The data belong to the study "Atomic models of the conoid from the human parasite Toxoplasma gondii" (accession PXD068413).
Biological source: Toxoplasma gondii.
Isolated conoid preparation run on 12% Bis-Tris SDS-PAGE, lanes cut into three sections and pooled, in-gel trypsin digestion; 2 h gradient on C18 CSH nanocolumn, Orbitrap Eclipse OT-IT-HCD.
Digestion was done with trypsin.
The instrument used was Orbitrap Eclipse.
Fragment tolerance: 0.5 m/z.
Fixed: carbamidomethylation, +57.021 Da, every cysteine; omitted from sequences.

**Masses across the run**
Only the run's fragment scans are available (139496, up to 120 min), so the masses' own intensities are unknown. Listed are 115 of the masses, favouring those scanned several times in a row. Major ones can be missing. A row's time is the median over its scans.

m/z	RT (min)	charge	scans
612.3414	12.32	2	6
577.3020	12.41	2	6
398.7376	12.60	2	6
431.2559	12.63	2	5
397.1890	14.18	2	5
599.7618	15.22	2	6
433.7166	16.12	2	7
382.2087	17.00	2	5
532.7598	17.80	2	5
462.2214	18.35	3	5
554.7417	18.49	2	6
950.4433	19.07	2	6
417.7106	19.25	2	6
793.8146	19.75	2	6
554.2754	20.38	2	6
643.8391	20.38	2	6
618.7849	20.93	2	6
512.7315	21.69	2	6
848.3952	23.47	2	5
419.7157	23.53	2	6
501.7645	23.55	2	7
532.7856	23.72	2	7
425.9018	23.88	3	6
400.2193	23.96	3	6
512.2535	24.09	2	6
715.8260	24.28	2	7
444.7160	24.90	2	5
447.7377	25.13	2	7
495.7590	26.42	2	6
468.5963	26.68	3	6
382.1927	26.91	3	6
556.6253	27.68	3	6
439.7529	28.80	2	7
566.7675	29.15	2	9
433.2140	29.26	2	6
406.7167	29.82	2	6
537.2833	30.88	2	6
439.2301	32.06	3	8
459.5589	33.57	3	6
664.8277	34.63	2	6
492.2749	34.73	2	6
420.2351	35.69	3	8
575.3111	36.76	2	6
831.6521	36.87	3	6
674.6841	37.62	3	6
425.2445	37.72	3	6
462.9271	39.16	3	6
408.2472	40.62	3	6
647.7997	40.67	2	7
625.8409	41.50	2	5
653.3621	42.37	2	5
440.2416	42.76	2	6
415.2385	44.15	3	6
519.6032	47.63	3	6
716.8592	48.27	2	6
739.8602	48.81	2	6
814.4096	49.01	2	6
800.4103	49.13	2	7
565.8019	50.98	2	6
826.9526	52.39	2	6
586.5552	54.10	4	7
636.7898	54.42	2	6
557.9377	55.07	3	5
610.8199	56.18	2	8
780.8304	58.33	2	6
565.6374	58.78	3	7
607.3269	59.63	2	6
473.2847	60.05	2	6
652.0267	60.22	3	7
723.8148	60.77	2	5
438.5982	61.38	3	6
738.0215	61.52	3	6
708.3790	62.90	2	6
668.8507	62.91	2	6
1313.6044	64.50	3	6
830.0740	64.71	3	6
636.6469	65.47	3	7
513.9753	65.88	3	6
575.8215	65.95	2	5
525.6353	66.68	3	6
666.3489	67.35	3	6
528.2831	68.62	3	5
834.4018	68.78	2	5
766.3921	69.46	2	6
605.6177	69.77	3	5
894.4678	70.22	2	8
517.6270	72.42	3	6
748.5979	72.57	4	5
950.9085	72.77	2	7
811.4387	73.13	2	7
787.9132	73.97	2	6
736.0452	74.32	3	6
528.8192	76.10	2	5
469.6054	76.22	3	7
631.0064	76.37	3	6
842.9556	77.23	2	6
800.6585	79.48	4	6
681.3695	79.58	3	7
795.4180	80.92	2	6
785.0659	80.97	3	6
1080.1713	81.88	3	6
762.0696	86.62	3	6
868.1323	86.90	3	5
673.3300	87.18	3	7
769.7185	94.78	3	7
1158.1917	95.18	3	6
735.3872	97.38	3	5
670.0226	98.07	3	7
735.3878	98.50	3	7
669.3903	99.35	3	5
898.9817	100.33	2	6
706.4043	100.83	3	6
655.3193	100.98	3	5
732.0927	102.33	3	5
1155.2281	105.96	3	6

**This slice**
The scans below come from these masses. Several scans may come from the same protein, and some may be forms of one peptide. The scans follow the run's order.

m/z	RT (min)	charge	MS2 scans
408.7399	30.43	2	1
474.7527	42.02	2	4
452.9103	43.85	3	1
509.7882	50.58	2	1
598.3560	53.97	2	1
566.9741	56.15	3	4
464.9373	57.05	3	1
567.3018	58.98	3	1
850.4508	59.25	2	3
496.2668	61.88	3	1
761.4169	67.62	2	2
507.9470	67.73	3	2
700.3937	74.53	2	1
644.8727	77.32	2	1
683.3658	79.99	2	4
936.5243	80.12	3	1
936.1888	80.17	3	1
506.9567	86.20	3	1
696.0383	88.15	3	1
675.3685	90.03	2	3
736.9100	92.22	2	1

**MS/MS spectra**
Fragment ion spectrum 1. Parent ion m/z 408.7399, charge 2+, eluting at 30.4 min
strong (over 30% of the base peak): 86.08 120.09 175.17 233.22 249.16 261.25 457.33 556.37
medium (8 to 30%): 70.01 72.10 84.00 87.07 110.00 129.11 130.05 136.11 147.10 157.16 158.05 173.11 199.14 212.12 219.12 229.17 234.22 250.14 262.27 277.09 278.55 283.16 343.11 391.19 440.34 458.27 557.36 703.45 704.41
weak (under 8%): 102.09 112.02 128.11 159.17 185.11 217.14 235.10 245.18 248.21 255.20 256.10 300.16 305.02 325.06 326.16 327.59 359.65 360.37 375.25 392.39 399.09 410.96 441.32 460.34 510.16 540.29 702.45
Labelled peaks: 70.01 = imm. P; 72.10 = imm. V; 120.09 = imm. F; 157.16 = y1-H2O; 175.17 = y1; 229.17 = y2-NH3 or y4²⁺; 233.22 = a2; 261.25 = b2; 457.33 = y4; 458.27 = y4 13C; 556.37 = y5; 557.36 = y5 13C; 703.45 = y6; 704.41 = y6 13C
Plausible peptides:
#1 LFVPNAR 0.99
From: Uncharacterized protein (TGME49_254230, S8GIP4)

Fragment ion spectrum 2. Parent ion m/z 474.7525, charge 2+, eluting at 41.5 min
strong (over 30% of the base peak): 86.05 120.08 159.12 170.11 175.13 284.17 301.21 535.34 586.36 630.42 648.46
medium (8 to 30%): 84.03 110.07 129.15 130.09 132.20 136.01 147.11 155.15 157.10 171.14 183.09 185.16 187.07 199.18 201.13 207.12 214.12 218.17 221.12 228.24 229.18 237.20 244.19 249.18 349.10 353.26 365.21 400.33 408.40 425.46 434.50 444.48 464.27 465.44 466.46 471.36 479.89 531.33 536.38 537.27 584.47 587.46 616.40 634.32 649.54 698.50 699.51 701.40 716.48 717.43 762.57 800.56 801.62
Labelled peaks: 86.05 = imm. L/I; 129.15 = y1-H2O; 147.11 = y1; 218.17 = y2; 284.17 = b2-NH3; 301.21 = b2; 365.21 = y3; 464.27 = y4; 535.34 = y5; 536.38 = y5 13C; 584.47 = b5; 648.46 = y6; 649.54 = y6 13C; 762.57 = y7
Plausible peptides:
#1 WNLAVM(ox)AK 0.99
From: Ubiquinol-cytochrome c reductase (TGME49_288750, A0A125YYJ5)

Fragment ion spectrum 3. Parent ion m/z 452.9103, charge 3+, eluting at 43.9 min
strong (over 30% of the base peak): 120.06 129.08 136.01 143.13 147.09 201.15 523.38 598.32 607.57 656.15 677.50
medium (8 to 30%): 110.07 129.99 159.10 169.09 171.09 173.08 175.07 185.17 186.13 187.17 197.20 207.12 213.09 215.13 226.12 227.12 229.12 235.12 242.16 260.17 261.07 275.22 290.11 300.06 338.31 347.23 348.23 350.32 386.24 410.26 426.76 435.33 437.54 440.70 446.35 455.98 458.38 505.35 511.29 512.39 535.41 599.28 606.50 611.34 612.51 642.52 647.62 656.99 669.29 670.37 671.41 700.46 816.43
Labelled peaks: 120.06 = imm. F; 129.08 = y1-H2O; 136.01 = imm. Y; 147.09 = y1; 261.07 = y2; 348.23 = y3; 410.26 = b4-H2O or y11³⁺; 505.35 = b9²⁺; 511.29 = y4; 523.38 = b5-H2O; 598.32 = y5; 599.28 = y5 13C; 669.29 = y6; 816.43 = y7
Plausible peptides:
#1 EIGKLFASYSNK 0.98
From: Ubiquinol-cytochrome c reductase (TGME49_288750, A0A125YYJ5)

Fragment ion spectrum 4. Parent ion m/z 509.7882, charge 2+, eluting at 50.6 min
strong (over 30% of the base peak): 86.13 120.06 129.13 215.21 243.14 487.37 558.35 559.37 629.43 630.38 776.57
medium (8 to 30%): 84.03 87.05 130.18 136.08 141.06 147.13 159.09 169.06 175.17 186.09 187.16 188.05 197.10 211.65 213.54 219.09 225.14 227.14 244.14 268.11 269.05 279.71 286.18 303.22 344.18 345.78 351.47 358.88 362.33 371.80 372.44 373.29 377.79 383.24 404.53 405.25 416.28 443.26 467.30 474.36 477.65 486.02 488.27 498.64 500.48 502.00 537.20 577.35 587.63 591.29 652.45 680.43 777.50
Labelled peaks: 86.13 = imm. L/I; 120.06 = imm. F; 175.17 = y1; 215.21 = a2; 225.14 = b2-H2O; 243.14 = b2; 279.71 = y5²⁺; 286.18 = y2-NH3; 303.22 = y2; 362.33 = a3; 416.28 = y3; 443.26 = b4-H2O; 487.37 = y4; 488.27 = y4 13C; 558.35 = y5; 559.37 = y5 13C; 629.43 = y6; 630.38 = y6 13C; 776.57 = y7; 777.50 = y7 13C
Plausible peptides:
#1 ELFAAAIQR 0.99
From: Uncharacterized protein (TGME49_254230, S8GIP4)

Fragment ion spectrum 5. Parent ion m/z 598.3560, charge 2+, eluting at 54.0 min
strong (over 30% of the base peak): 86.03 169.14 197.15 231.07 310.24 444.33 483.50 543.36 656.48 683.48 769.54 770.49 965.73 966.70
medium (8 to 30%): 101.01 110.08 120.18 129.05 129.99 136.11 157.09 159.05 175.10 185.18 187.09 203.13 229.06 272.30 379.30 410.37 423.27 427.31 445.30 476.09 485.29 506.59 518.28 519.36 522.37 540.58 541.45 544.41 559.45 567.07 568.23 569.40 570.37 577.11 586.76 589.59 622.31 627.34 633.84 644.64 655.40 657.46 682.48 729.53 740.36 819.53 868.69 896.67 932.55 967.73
Labelled peaks: 86.03 = imm. L/I; 157.09 = y1-H2O; 175.10 = y1; 203.13 = a2; 231.07 = b2; 272.30 = y5²⁺; 310.24 = b3-H2O; 427.31 = b4; 444.33 = y4; 483.50 = y9²⁺; 522.37 = b5-H2O; 543.36 = y5; 544.41 = y5 13C; 589.59 = parent-H2O²⁺; 656.48 = y6; 657.46 = y6 13C; 769.54 = y7; 770.49 = y7 13C; 868.69 = y8; 965.73 = y9; 966.70 = y9 13C
Plausible peptides:
#1 TEPVLIVAPTR 0.99
From: RNA helicase (TGRH88_066940, A0A7J6K311)

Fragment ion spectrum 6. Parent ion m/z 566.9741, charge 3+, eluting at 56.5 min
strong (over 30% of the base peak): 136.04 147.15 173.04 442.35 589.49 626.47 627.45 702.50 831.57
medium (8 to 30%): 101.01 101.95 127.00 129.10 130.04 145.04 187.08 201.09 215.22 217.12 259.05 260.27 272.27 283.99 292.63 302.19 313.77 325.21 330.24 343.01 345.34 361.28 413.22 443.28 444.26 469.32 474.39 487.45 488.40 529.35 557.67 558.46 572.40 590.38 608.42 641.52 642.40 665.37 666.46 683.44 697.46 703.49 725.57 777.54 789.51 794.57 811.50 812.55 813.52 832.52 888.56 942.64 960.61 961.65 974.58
Labelled peaks: 136.04 = imm. Y; 147.15 = y1; 173.04 = y3²⁺; 215.22 = b2; 313.77 = y6²⁺; 345.34 = y3; 442.35 = y4; 443.28 = y4 13C; 469.32 = b5-H2O; 529.35 = y5; 558.46 = y10²⁺; 608.42 = y6-H2O; 626.47 = y6; 627.45 = y6 13C; 683.44 = b7; 725.57 = y7; 811.50 = b8; 812.55 = b8 13C; 888.56 = y8; 974.58 = b9
Plausible peptides:
#1 ITANSPVQYVPSPPTK 0.99
From: Ubiquinol-cytochrome c reductase (TGME49_288750, A0A125YYJ5)

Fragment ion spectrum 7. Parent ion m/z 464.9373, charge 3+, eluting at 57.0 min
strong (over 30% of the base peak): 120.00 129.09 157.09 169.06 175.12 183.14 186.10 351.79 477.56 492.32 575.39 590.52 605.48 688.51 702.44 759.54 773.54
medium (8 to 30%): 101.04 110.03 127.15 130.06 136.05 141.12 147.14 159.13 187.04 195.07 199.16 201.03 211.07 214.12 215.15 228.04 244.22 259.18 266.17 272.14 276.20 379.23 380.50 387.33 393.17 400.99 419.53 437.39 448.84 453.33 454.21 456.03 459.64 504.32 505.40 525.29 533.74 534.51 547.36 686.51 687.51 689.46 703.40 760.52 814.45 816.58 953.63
Labelled peaks: 110.03 = imm. H; 157.09 = y1-H2O; 175.12 = y1; 186.10 = a2; 214.12 = b2; 380.50 = y7²⁺; 400.99 = b8-H2O²⁺; 448.84 = y8²⁺; 477.56 = y9²⁺; 504.32 = y4; 575.39 = y5; 590.52 = y11²⁺; 688.51 = y6; 689.46 = y6 13C; 759.54 = y7; 760.52 = y7 13C; 953.63 = y9
Plausible peptides:
#1 NVLLGHAIALTDR 0.99
From: Uncharacterized protein (TGME49_254230, S8GIP4)

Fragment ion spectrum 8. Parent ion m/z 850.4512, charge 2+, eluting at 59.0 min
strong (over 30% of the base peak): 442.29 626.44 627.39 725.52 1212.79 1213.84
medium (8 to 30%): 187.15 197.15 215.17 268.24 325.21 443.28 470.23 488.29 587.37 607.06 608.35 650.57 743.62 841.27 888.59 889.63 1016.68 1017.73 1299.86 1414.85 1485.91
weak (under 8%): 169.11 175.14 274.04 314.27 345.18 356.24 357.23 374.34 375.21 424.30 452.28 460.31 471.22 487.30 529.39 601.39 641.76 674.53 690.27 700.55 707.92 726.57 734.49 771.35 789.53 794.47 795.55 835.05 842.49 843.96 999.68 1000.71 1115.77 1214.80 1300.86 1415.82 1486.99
Against scan 6, this peptide measures about 0.99 Da heavier. The peaks in common include scan 6's b2, y3, y4, y5, y6, y7 and y8.
Labelled peaks: 187.15 = a2; 197.15 = b2-H2O; 215.17 = b2; 268.24 = b3-H2O; 345.18 = y3; 424.30 = y4-H2O; 442.29 = y4; 443.28 = y4 13C; 460.31 = a5; 470.23 = b5-H2O; 488.29 = b5; 529.39 = y5; 607.06 = y11²⁺; 608.35 = y6-H2O; 626.44 = y6; 627.39 = y6 13C; 650.57 = y12²⁺; 707.92 = y13²⁺; 725.52 = y7; 726.57 = y7 13C; 734.49 = y14-H2O²⁺; 743.62 = y14²⁺; 794.47 = b8-H2O; 795.55 = b8-NH3; 888.59 = y8; 889.63 = y8 13C; 999.68 = y9-NH3; 1000.71 = y9-NH3 13C; 1016.68 = y9; 1017.73 = y9 13C; 1115.77 = y10; 1212.79 = y11; 1213.84 = y11 13C; 1299.86 = y12; 1300.86 = y12 13C; 1414.85 = y13; 1415.82 = y13 13C; 1485.91 = y14; 1486.99 = y14 13C
Plausible peptides:
#1 ITAN(deam)SPVQYVPSPPTK 0.95
From: Ubiquinol-cytochrome c reductase (TGME49_288750, A0A125YYJ5)

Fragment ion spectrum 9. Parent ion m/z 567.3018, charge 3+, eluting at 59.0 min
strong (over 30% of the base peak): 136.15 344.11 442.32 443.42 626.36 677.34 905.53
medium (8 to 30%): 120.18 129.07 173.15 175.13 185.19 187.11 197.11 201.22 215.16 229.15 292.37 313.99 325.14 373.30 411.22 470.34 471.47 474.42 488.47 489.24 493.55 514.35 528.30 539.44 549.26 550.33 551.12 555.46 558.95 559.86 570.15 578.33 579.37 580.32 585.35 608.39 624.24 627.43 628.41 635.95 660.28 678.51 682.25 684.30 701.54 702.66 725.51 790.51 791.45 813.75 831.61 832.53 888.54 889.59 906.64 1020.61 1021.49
The same neutral mass as scan 8, at another charge and at about the same time. Shared peaks include that scan's b2, y4, y6, y7 and y8.
Labelled peaks: 136.15 = imm. Y; 173.15 = y3²⁺; 187.11 = a2; 197.11 = b2-H2O; 215.16 = b2; 442.32 = y4; 443.42 = y4 13C; 488.47 = b9²⁺; 585.35 = b6; 608.39 = y6-H2O; 626.36 = y6; 627.43 = y6 13C; 684.30 = b7; 725.51 = y7; 888.54 = y8
Plausible peptides:
#1 ITAN(deam)SPVQYVPSPPTK 0.90
From: Ubiquinol-cytochrome c reductase (TGME49_288750, A0A125YYJ5)

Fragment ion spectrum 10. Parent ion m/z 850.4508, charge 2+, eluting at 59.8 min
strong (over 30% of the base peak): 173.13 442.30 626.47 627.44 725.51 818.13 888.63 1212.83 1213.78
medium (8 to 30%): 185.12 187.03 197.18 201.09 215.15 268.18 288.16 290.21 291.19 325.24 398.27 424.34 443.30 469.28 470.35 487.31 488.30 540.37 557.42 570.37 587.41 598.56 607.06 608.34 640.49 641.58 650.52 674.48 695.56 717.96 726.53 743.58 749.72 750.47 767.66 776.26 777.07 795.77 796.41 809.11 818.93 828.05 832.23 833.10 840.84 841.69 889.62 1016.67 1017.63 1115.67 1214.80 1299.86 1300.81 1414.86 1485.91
Same precursor as scan 8. Shared peaks include scan 8's y10, y11, y11²⁺, y12, y12²⁺, y13, y14 and y14²⁺.
Labelled peaks: 197.18 = b2-H2O; 215.15 = b2; 268.18 = b3-H2O; 424.34 = y4-H2O; 442.30 = y4; 443.30 = y4 13C; 470.35 = b5-H2O; 488.30 = b5; 557.42 = a6; 607.06 = y11²⁺; 626.47 = y6; 627.44 = y6 13C; 650.52 = y12²⁺; 725.51 = y7; 726.53 = y7 13C; 743.58 = y14²⁺; 841.69 = parent-H2O²⁺; 888.63 = y8; 889.62 = y8 13C; 1016.67 = y9; 1017.63 = y9 13C; 1115.67 = y10; 1212.83 = y11; 1213.78 = y11 13C; 1299.86 = y12; 1300.81 = y12 13C; 1414.86 = y13; 1485.91 = y14
Plausible peptides:
#1 ITAN(deam)SPVQYVPSPPTK 0.60
#2 ITANSPVQ(deam)YVPSPPTK 0.20
From: Ubiquinol-cytochrome c reductase (TGME49_288750, A0A125YYJ5)

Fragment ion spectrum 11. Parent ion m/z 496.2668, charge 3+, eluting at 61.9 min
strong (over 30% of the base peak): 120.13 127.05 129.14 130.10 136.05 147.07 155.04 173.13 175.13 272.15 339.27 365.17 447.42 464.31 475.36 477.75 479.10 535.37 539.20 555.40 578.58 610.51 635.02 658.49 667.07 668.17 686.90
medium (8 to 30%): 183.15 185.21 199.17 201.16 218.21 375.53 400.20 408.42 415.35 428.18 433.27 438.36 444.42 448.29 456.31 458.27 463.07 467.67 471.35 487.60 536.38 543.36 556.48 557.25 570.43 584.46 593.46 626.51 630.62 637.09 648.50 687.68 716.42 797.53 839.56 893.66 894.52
Compared with scan 2, this peptide measures about 538.29 Da heavier. Shared peaks include scan 2's y1, y2, y3, y4, y5 and y6.
Labelled peaks: 127.05 = a2; 129.14 = y1-H2O; 147.07 = y1; 155.04 = b2; 218.21 = y2; 365.17 = y3; 464.31 = y4; 535.37 = y5; 539.20 = b5; 610.51 = y10²⁺; 626.51 = b11-H2O²⁺; 648.50 = y6; 667.07 = y11²⁺
Plausible peptides:
#1 GPLDRWNLAVM(ox)AK 0.99
From: Ubiquinol-cytochrome c reductase (TGME49_288750, A0A125YYJ5)

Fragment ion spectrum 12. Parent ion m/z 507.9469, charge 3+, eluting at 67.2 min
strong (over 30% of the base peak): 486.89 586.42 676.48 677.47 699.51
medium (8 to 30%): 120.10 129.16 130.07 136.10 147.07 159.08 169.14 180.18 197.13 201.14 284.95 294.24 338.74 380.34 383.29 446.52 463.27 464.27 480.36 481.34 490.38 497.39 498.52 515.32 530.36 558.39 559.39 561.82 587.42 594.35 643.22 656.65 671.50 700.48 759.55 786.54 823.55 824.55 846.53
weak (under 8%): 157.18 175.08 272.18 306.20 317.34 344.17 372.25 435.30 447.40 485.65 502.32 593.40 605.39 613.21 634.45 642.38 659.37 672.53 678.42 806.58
Labelled peaks: 120.10 = imm. F; 129.16 = a1 or y1-H2O; 147.07 = y1; 159.08 = imm. W; 294.24 = y2; 338.74 = y5²⁺; 463.27 = y3-NH3 or b9-H2O²⁺; 480.36 = y3; 497.39 = b5-H2O; 515.32 = b5; 586.42 = b6; 587.42 = b6 13C; 659.37 = y5-NH3; 676.48 = y5; 677.47 = y5 13C; 699.51 = b7; 700.48 = b7 13C; 823.55 = y6; 824.55 = y6 13C; 846.53 = b8
Plausible peptides:
#1 RALSSALM(ox)PVWFK 0.99
From: Ubiquinol-cytochrome c reductase (TGME49_288750, A0A125YYJ5)

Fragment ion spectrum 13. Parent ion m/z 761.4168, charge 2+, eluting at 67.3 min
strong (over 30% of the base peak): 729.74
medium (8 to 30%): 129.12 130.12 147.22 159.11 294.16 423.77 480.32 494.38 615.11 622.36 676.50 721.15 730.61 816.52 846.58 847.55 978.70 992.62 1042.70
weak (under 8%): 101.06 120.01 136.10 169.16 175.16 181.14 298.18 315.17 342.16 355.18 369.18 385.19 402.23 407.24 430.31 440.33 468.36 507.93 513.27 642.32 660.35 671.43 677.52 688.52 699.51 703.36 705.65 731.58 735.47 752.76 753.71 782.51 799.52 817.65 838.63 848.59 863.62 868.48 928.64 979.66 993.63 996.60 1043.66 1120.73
Same neutral mass as scan 12, in a different charge state and at about the same time. Shared peaks include that scan's b7, b8, y1, y2, y3 and y5.
Labelled peaks: 129.12 = a1 or y1-H2O; 130.12 = y1-NH3; 147.22 = y1; 159.11 = imm. W; 294.16 = y2; 423.77 = b8²⁺; 480.32 = y3; 615.11 = b11²⁺; 676.50 = y5; 677.52 = y5 13C; 699.51 = b7; 846.58 = b8; 847.55 = b8 13C; 1042.70 = b10; 1043.66 = b10 13C
Plausible peptides:
#1 RALSSALM(ox)PVWFK 0.98
From: Ubiquinol-cytochrome c reductase (TGME49_288750, A0A125YYJ5)

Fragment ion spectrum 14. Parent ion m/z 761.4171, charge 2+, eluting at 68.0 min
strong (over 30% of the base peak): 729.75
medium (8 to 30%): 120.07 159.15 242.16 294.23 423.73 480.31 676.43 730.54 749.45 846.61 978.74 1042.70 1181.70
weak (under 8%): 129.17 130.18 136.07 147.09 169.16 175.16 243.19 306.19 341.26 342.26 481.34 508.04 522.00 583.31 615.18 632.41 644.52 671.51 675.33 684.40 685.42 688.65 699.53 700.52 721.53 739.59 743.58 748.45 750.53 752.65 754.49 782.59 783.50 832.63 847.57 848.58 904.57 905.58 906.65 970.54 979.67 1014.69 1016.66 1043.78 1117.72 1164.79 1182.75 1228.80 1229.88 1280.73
The same precursor as scan 13. Shared peaks include scan 13's b7, b8, b8²⁺, b10, y1, y2, y3 and y5.
Labelled peaks: 120.07 = imm. F; 147.09 = y1; 159.15 = imm. W; 294.23 = y2; 341.26 = b3; 423.73 = b8²⁺; 480.31 = y3; 481.34 = y3 13C; 671.51 = a7; 676.43 = y5; 699.53 = b7; 846.61 = b8; 847.57 = b8 13C; 1042.70 = b10; 1043.78 = b10 13C; 1181.70 = y10; 1182.75 = y10 13C; 1228.80 = b11; 1229.88 = b11 13C
Plausible peptides:
#1 RALSSALM(ox)PVWFK 0.99
From: Ubiquinol-cytochrome c reductase (TGME49_288750, A0A125YYJ5)

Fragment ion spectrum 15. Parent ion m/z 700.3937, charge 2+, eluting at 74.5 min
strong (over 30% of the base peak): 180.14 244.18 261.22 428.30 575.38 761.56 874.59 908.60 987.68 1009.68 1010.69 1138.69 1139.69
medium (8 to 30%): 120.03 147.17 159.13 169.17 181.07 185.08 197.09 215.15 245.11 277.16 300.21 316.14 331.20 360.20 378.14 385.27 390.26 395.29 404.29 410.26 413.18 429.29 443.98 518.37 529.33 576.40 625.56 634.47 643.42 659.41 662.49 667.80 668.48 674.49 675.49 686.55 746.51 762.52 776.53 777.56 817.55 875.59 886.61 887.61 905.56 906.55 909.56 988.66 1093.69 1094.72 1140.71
Labelled peaks: 147.17 = y1; 215.15 = a2; 300.21 = b3; 385.27 = a4; 395.29 = b4-H2O; 404.29 = y3; 413.18 = b4; 675.49 = y6; 746.51 = y7; 817.55 = y8; 874.59 = y9; 875.59 = y9 13C; 987.68 = y10; 988.66 = y10 13C
Plausible peptides:
#1 ELGLLGAASAIEQK 0.99
From: Uncharacterized protein (TGME49_254230, S8GIP4)

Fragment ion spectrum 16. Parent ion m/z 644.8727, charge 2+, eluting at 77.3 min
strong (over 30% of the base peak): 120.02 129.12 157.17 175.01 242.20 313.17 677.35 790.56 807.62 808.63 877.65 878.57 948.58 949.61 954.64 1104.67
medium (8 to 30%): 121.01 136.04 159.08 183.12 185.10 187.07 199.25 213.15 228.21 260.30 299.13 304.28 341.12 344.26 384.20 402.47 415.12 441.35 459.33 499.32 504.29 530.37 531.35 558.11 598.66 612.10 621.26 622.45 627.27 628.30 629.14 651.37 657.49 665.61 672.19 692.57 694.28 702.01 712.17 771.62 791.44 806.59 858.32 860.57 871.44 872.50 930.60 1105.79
Labelled peaks: 120.02 = imm. F; 157.17 = a2 or y1-H2O; 175.01 = y1; 185.10 = b2; 242.20 = b3; 341.12 = b4; 384.20 = y3-H2O or a5; 402.47 = y3; 499.32 = b6; 530.37 = y4; 677.35 = y5; 790.56 = y6; 791.44 = y6 13C; 860.57 = y7-NH3; 877.65 = y7; 878.57 = y7 13C; 930.60 = y8-H2O; 948.58 = y8; 949.61 = y8 13C; 1104.67 = y10; 1105.79 = y10 13C
Plausible peptides:
#1 ALGVASLFQVQR 0.99
From: RNA helicase (TGRH88_066940, A0A7J6K311)

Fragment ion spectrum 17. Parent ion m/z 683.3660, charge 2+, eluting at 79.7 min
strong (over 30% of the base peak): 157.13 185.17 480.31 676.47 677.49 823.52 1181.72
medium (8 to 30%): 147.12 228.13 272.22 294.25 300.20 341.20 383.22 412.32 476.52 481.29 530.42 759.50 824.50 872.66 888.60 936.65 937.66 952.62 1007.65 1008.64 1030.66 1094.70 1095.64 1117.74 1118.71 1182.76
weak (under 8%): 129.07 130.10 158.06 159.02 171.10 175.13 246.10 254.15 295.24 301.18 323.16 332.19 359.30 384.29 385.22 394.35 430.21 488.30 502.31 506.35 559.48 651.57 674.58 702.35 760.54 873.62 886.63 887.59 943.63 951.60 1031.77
Against scan 12, the neutral mass is about 156.10 Da lighter. Shared peaks include that scan's y1, y2, y3, y5 and y6. Shifted by that mass: scan 12's b5 to 359.30 (b4 here), b6 to 430.21 (b5 here).
Labelled peaks: 130.10 = y1-NH3; 147.12 = y1; 157.13 = a2; 185.17 = b2; 254.15 = b3-H2O; 272.22 = b3; 294.25 = y2; 341.20 = b4-H2O; 359.30 = b4; 412.32 = b5-H2O; 430.21 = b5; 480.31 = y3; 481.29 = y3 13C; 674.58 = parent-H2O²⁺; 676.47 = y5; 677.49 = y5 13C; 759.50 = a8; 823.52 = y6; 824.50 = y6 13C; 886.63 = b9; 936.65 = y7; 937.66 = y7 13C; 1007.65 = y8; 1008.64 = y8 13C; 1094.70 = y9; 1095.64 = y9 13C; 1181.72 = y10; 1182.76 = y10 13C
Plausible peptides:
#1 ALSSALM(ox)PVWFK 0.99
From: Ubiquinol-cytochrome c reductase (TGME49_288750, A0A125YYJ5)

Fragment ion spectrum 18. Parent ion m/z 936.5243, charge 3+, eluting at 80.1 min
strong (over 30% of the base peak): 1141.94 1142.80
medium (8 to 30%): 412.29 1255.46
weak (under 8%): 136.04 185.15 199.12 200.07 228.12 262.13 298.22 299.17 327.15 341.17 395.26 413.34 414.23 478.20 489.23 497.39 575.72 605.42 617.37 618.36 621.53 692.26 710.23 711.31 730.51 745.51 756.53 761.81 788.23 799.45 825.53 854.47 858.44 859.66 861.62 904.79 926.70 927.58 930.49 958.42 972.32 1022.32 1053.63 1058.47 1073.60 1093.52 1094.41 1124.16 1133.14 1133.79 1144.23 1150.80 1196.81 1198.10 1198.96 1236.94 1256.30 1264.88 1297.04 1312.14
Labelled peaks: 185.15 = b2; 262.13 = y2; 298.22 = b3; 395.26 = b4-NH3; 412.29 = b4; 489.23 = y5-H2O; 605.42 = b6-NH3; 1022.32 = y21²⁺; 1141.94 = y24²⁺; 1150.80 = b24²⁺; 1255.46 = y26²⁺
Plausible peptides:
#1 LAINIPAAQQVIGVRPASLAASGTSASSR via the M+1 peak 0.85
From: WD domain, G-beta repeat-containing protein (TGME49_254500, S8GIK8)

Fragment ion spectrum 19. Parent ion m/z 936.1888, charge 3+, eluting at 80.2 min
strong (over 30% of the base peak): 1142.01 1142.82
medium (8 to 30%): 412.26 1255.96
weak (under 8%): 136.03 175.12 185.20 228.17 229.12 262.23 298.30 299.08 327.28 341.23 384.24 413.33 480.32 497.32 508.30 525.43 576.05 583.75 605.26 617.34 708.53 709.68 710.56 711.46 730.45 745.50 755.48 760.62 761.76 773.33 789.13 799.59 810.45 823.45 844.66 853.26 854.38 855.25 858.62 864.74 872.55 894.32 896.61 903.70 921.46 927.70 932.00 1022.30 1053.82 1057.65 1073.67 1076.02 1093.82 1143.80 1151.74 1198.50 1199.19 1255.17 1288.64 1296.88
Labelled peaks: 185.20 = b2; 262.23 = y2; 298.30 = b3; 412.26 = b4; 413.33 = b4 13C; 508.30 = b5-NH3; 525.43 = b5; 823.45 = y9; 844.66 = y18²⁺; 1022.30 = y21²⁺; 1057.65 = y22²⁺; 1142.01 = y24²⁺; 1255.17 = y26²⁺
Plausible peptides:
#1 LAINIPAAQQVIGVRPASLAASGTSASSR 0.99
From: WD domain, G-beta repeat-containing protein (TGME49_254500, S8GIK8)

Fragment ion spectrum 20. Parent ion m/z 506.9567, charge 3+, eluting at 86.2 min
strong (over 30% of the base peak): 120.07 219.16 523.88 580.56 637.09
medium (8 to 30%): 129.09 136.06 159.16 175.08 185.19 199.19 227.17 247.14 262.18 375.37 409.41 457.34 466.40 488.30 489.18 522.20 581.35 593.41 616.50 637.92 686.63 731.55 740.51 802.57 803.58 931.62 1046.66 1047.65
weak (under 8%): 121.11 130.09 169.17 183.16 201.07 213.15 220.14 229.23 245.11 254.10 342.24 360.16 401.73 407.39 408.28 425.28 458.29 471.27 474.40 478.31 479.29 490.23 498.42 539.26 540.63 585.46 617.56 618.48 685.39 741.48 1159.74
Labelled peaks: 120.07 = imm. F; 175.08 = y1; 219.16 = a2; 229.23 = b2-H2O; 247.14 = b2; 262.18 = y2; 342.24 = b3-H2O; 360.16 = b3; 375.37 = y3; 401.73 = y7²⁺; 466.40 = y8²⁺; 488.30 = y4; 523.88 = y9²⁺; 580.56 = y10²⁺; 616.50 = y5; 617.56 = y5 13C; 637.09 = y11²⁺; 686.63 = y12²⁺; 731.55 = y6; 802.57 = y7; 931.62 = y8; 1046.66 = y9; 1047.65 = y9 13C; 1159.74 = y10
Plausible peptides:
#1 FVILDEADKLLSR 0.99
From: RNA helicase (TGRH88_066940, A0A7J6K311)

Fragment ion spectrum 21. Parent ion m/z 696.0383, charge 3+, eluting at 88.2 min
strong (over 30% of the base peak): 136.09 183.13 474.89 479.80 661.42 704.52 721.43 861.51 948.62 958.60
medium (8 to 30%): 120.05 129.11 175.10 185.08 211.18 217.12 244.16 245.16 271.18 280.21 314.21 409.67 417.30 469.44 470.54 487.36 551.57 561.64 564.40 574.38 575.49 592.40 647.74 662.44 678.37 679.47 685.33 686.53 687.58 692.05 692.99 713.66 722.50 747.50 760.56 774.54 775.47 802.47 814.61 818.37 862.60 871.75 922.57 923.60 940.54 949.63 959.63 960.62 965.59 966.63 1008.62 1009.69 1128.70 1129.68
Labelled peaks: 120.05 = imm. F; 136.09 = imm. Y; 175.10 = y1; 211.18 = b2-H2O; 244.16 = y4²⁺; 314.21 = a3; 479.80 = y9²⁺; 487.36 = y4; 561.64 = y10²⁺; 564.40 = a5; 574.38 = y5; 592.40 = b5; 661.42 = y6; 662.44 = y6 13C; 704.52 = b12-H2O²⁺; 713.66 = b12²⁺; 721.43 = b6; 722.50 = b6 13C; 774.54 = y7; 775.47 = y7 13C; 861.51 = y8; 862.60 = y8 13C; 958.60 = y9; 959.63 = y9 13C; 965.59 = b8; 1128.70 = b9; 1129.68 = b9 13C
Plausible peptides:
#1 LDLHLEPFYPSLSSAQLR 0.99
From: WD domain, G-beta repeat-containing protein (TGME49_254500, S8GIK8)

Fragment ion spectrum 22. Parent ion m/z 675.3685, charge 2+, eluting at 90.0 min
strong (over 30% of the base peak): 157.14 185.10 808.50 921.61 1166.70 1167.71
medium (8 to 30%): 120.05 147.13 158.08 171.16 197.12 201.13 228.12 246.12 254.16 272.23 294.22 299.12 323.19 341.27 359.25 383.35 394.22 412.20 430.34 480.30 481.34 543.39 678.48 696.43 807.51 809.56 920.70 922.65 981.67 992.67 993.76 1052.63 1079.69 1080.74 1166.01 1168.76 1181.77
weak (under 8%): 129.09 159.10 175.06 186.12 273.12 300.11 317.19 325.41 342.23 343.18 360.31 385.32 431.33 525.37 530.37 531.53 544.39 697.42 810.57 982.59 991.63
Against scan 17, the neutral mass is about 15.99 Da lighter. Shared peaks include that scan's b2, b3, b4, b5, y1, y2 and y3. Moved by the same mass: that scan's y6 to 807.51, y7 to 920.70, y8 to 991.63.
Labelled peaks: 120.05 = imm. F; 129.09 = y1-H2O; 147.13 = y1; 157.14 = a2; 185.10 = b2; 254.16 = b3-H2O; 272.23 = b3; 294.22 = y2; 341.27 = b4-H2O; 359.25 = b4; 412.20 = b5-H2O; 430.34 = b5; 480.30 = y3; 525.37 = b6-H2O; 543.39 = b6; 807.51 = y6; 920.70 = y7; 991.63 = y8
Plausible peptides:
#1 ALSSALMPVWFK 0.99
From: Ubiquinol-cytochrome c reductase (TGME49_288750, A0A125YYJ5)

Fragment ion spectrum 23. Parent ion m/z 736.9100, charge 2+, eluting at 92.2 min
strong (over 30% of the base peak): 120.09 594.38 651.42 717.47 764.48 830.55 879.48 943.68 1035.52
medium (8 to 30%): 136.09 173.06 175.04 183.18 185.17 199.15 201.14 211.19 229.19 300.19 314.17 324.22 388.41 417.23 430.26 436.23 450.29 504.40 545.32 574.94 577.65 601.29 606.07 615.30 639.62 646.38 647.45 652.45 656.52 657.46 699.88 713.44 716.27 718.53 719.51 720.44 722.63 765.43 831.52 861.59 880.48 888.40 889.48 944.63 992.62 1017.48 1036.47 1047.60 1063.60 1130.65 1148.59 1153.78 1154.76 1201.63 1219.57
Labelled peaks: 120.09 = imm. F; 173.06 = b2; 175.04 = y1; 229.19 = y2-NH3; 300.19 = y3-NH3; 417.23 = b4; 430.26 = y4; 545.32 = y5; 577.65 = y11²⁺; 615.30 = a6; 646.38 = y6; 717.47 = y7; 718.53 = y7 13C; 830.55 = y8; 831.52 = y8 13C; 943.68 = y9; 944.63 = y9 13C; 1153.78 = y11
Plausible peptides:
#1 GDFPILIATDLAAR 0.99
From: RNA helicase (TGRH88_066940, A0A7J6K311)

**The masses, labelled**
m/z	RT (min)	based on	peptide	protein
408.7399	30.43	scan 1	LFVPNAR	Uncharacterized protein (S8GIP4)
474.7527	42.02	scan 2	WNLAVM(ox)AK	Ubiquinol-cytochrome c reductase (A0A125YYJ5)
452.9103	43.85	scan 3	EIGKLFASYSNK	Ubiquinol-cytochrome c reductase (A0A125YYJ5)
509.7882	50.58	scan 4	ELFAAAIQR	Uncharacterized protein (S8GIP4)
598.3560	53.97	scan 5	TEPVLIVAPTR	RNA helicase (A0A7J6K311)
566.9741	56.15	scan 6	ITANSPVQYVPSPPTK	Ubiquinol-cytochrome c reductase (A0A125YYJ5)
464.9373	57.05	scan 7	NVLLGHAIALTDR	Uncharacterized protein (S8GIP4)
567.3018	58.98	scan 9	ITAN(deam)SPVQYVPSPPTK	Ubiquinol-cytochrome c reductase (A0A125YYJ5)
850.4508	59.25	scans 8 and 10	ITAN(deam)SPVQYVPSPPTK	Ubiquinol-cytochrome c reductase (A0A125YYJ5)
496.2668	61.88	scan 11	GPLDRWNLAVM(ox)AK	Ubiquinol-cytochrome c reductase (A0A125YYJ5)
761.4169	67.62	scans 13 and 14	RALSSALM(ox)PVWFK	Ubiquinol-cytochrome c reductase (A0A125YYJ5)
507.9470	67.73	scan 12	RALSSALM(ox)PVWFK	Ubiquinol-cytochrome c reductase (A0A125YYJ5)
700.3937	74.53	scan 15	ELGLLGAASAIEQK	Uncharacterized protein (S8GIP4)
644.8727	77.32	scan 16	ALGVASLFQVQR	RNA helicase (A0A7J6K311)
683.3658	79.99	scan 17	ALSSALM(ox)PVWFK	Ubiquinol-cytochrome c reductase (A0A125YYJ5)
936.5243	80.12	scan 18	LAINIPAAQQVIGVRPASLAASGTSASSR via the M+1 peak	WD domain, G-beta repeat-containing protein (S8GIK8)
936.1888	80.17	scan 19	LAINIPAAQQVIGVRPASLAASGTSASSR	WD domain, G-beta repeat-containing protein (S8GIK8)
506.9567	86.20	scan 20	FVILDEADKLLSR	RNA helicase (A0A7J6K311)
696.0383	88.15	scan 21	LDLHLEPFYPSLSSAQLR	WD domain, G-beta repeat-containing protein (S8GIK8)
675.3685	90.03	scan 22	ALSSALMPVWFK	Ubiquinol-cytochrome c reductase (A0A125YYJ5)
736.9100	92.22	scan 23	GDFPILIATDLAAR	RNA helicase (A0A7J6K311)

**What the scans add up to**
- Scans 1, 4, 7 and 15: 4 peptides of Uncharacterized protein (TGME49_254230, S8GIP4). These scans cover residues 264-277, 415-427, 504-510 and 610-618 of its 656 residues.
- Scans 2, 3, 6, 8, 9, 10, 11, 12, 13, 14, 17 and 22: 6 peptides of Ubiquinol-cytochrome c reductase (TGME49_288750, A0A125YYJ5). These scans cover residues 7-34, 39-51 and 55-67 of its 234 residues.
- Scans 5, 16, 20 and 23: 4 peptides of RNA helicase (TGRH88_066940, A0A7J6K311). These scans cover residues 288-299, 343-353, 437-449 and 667-680 of its 1077 residues.
- Scans 18, 19 and 21: 2 peptides of WD domain, G-beta repeat-containing protein (TGME49_254500, S8GIK8). These scans cover residues 9-26 and 237-265 of its 586 residues.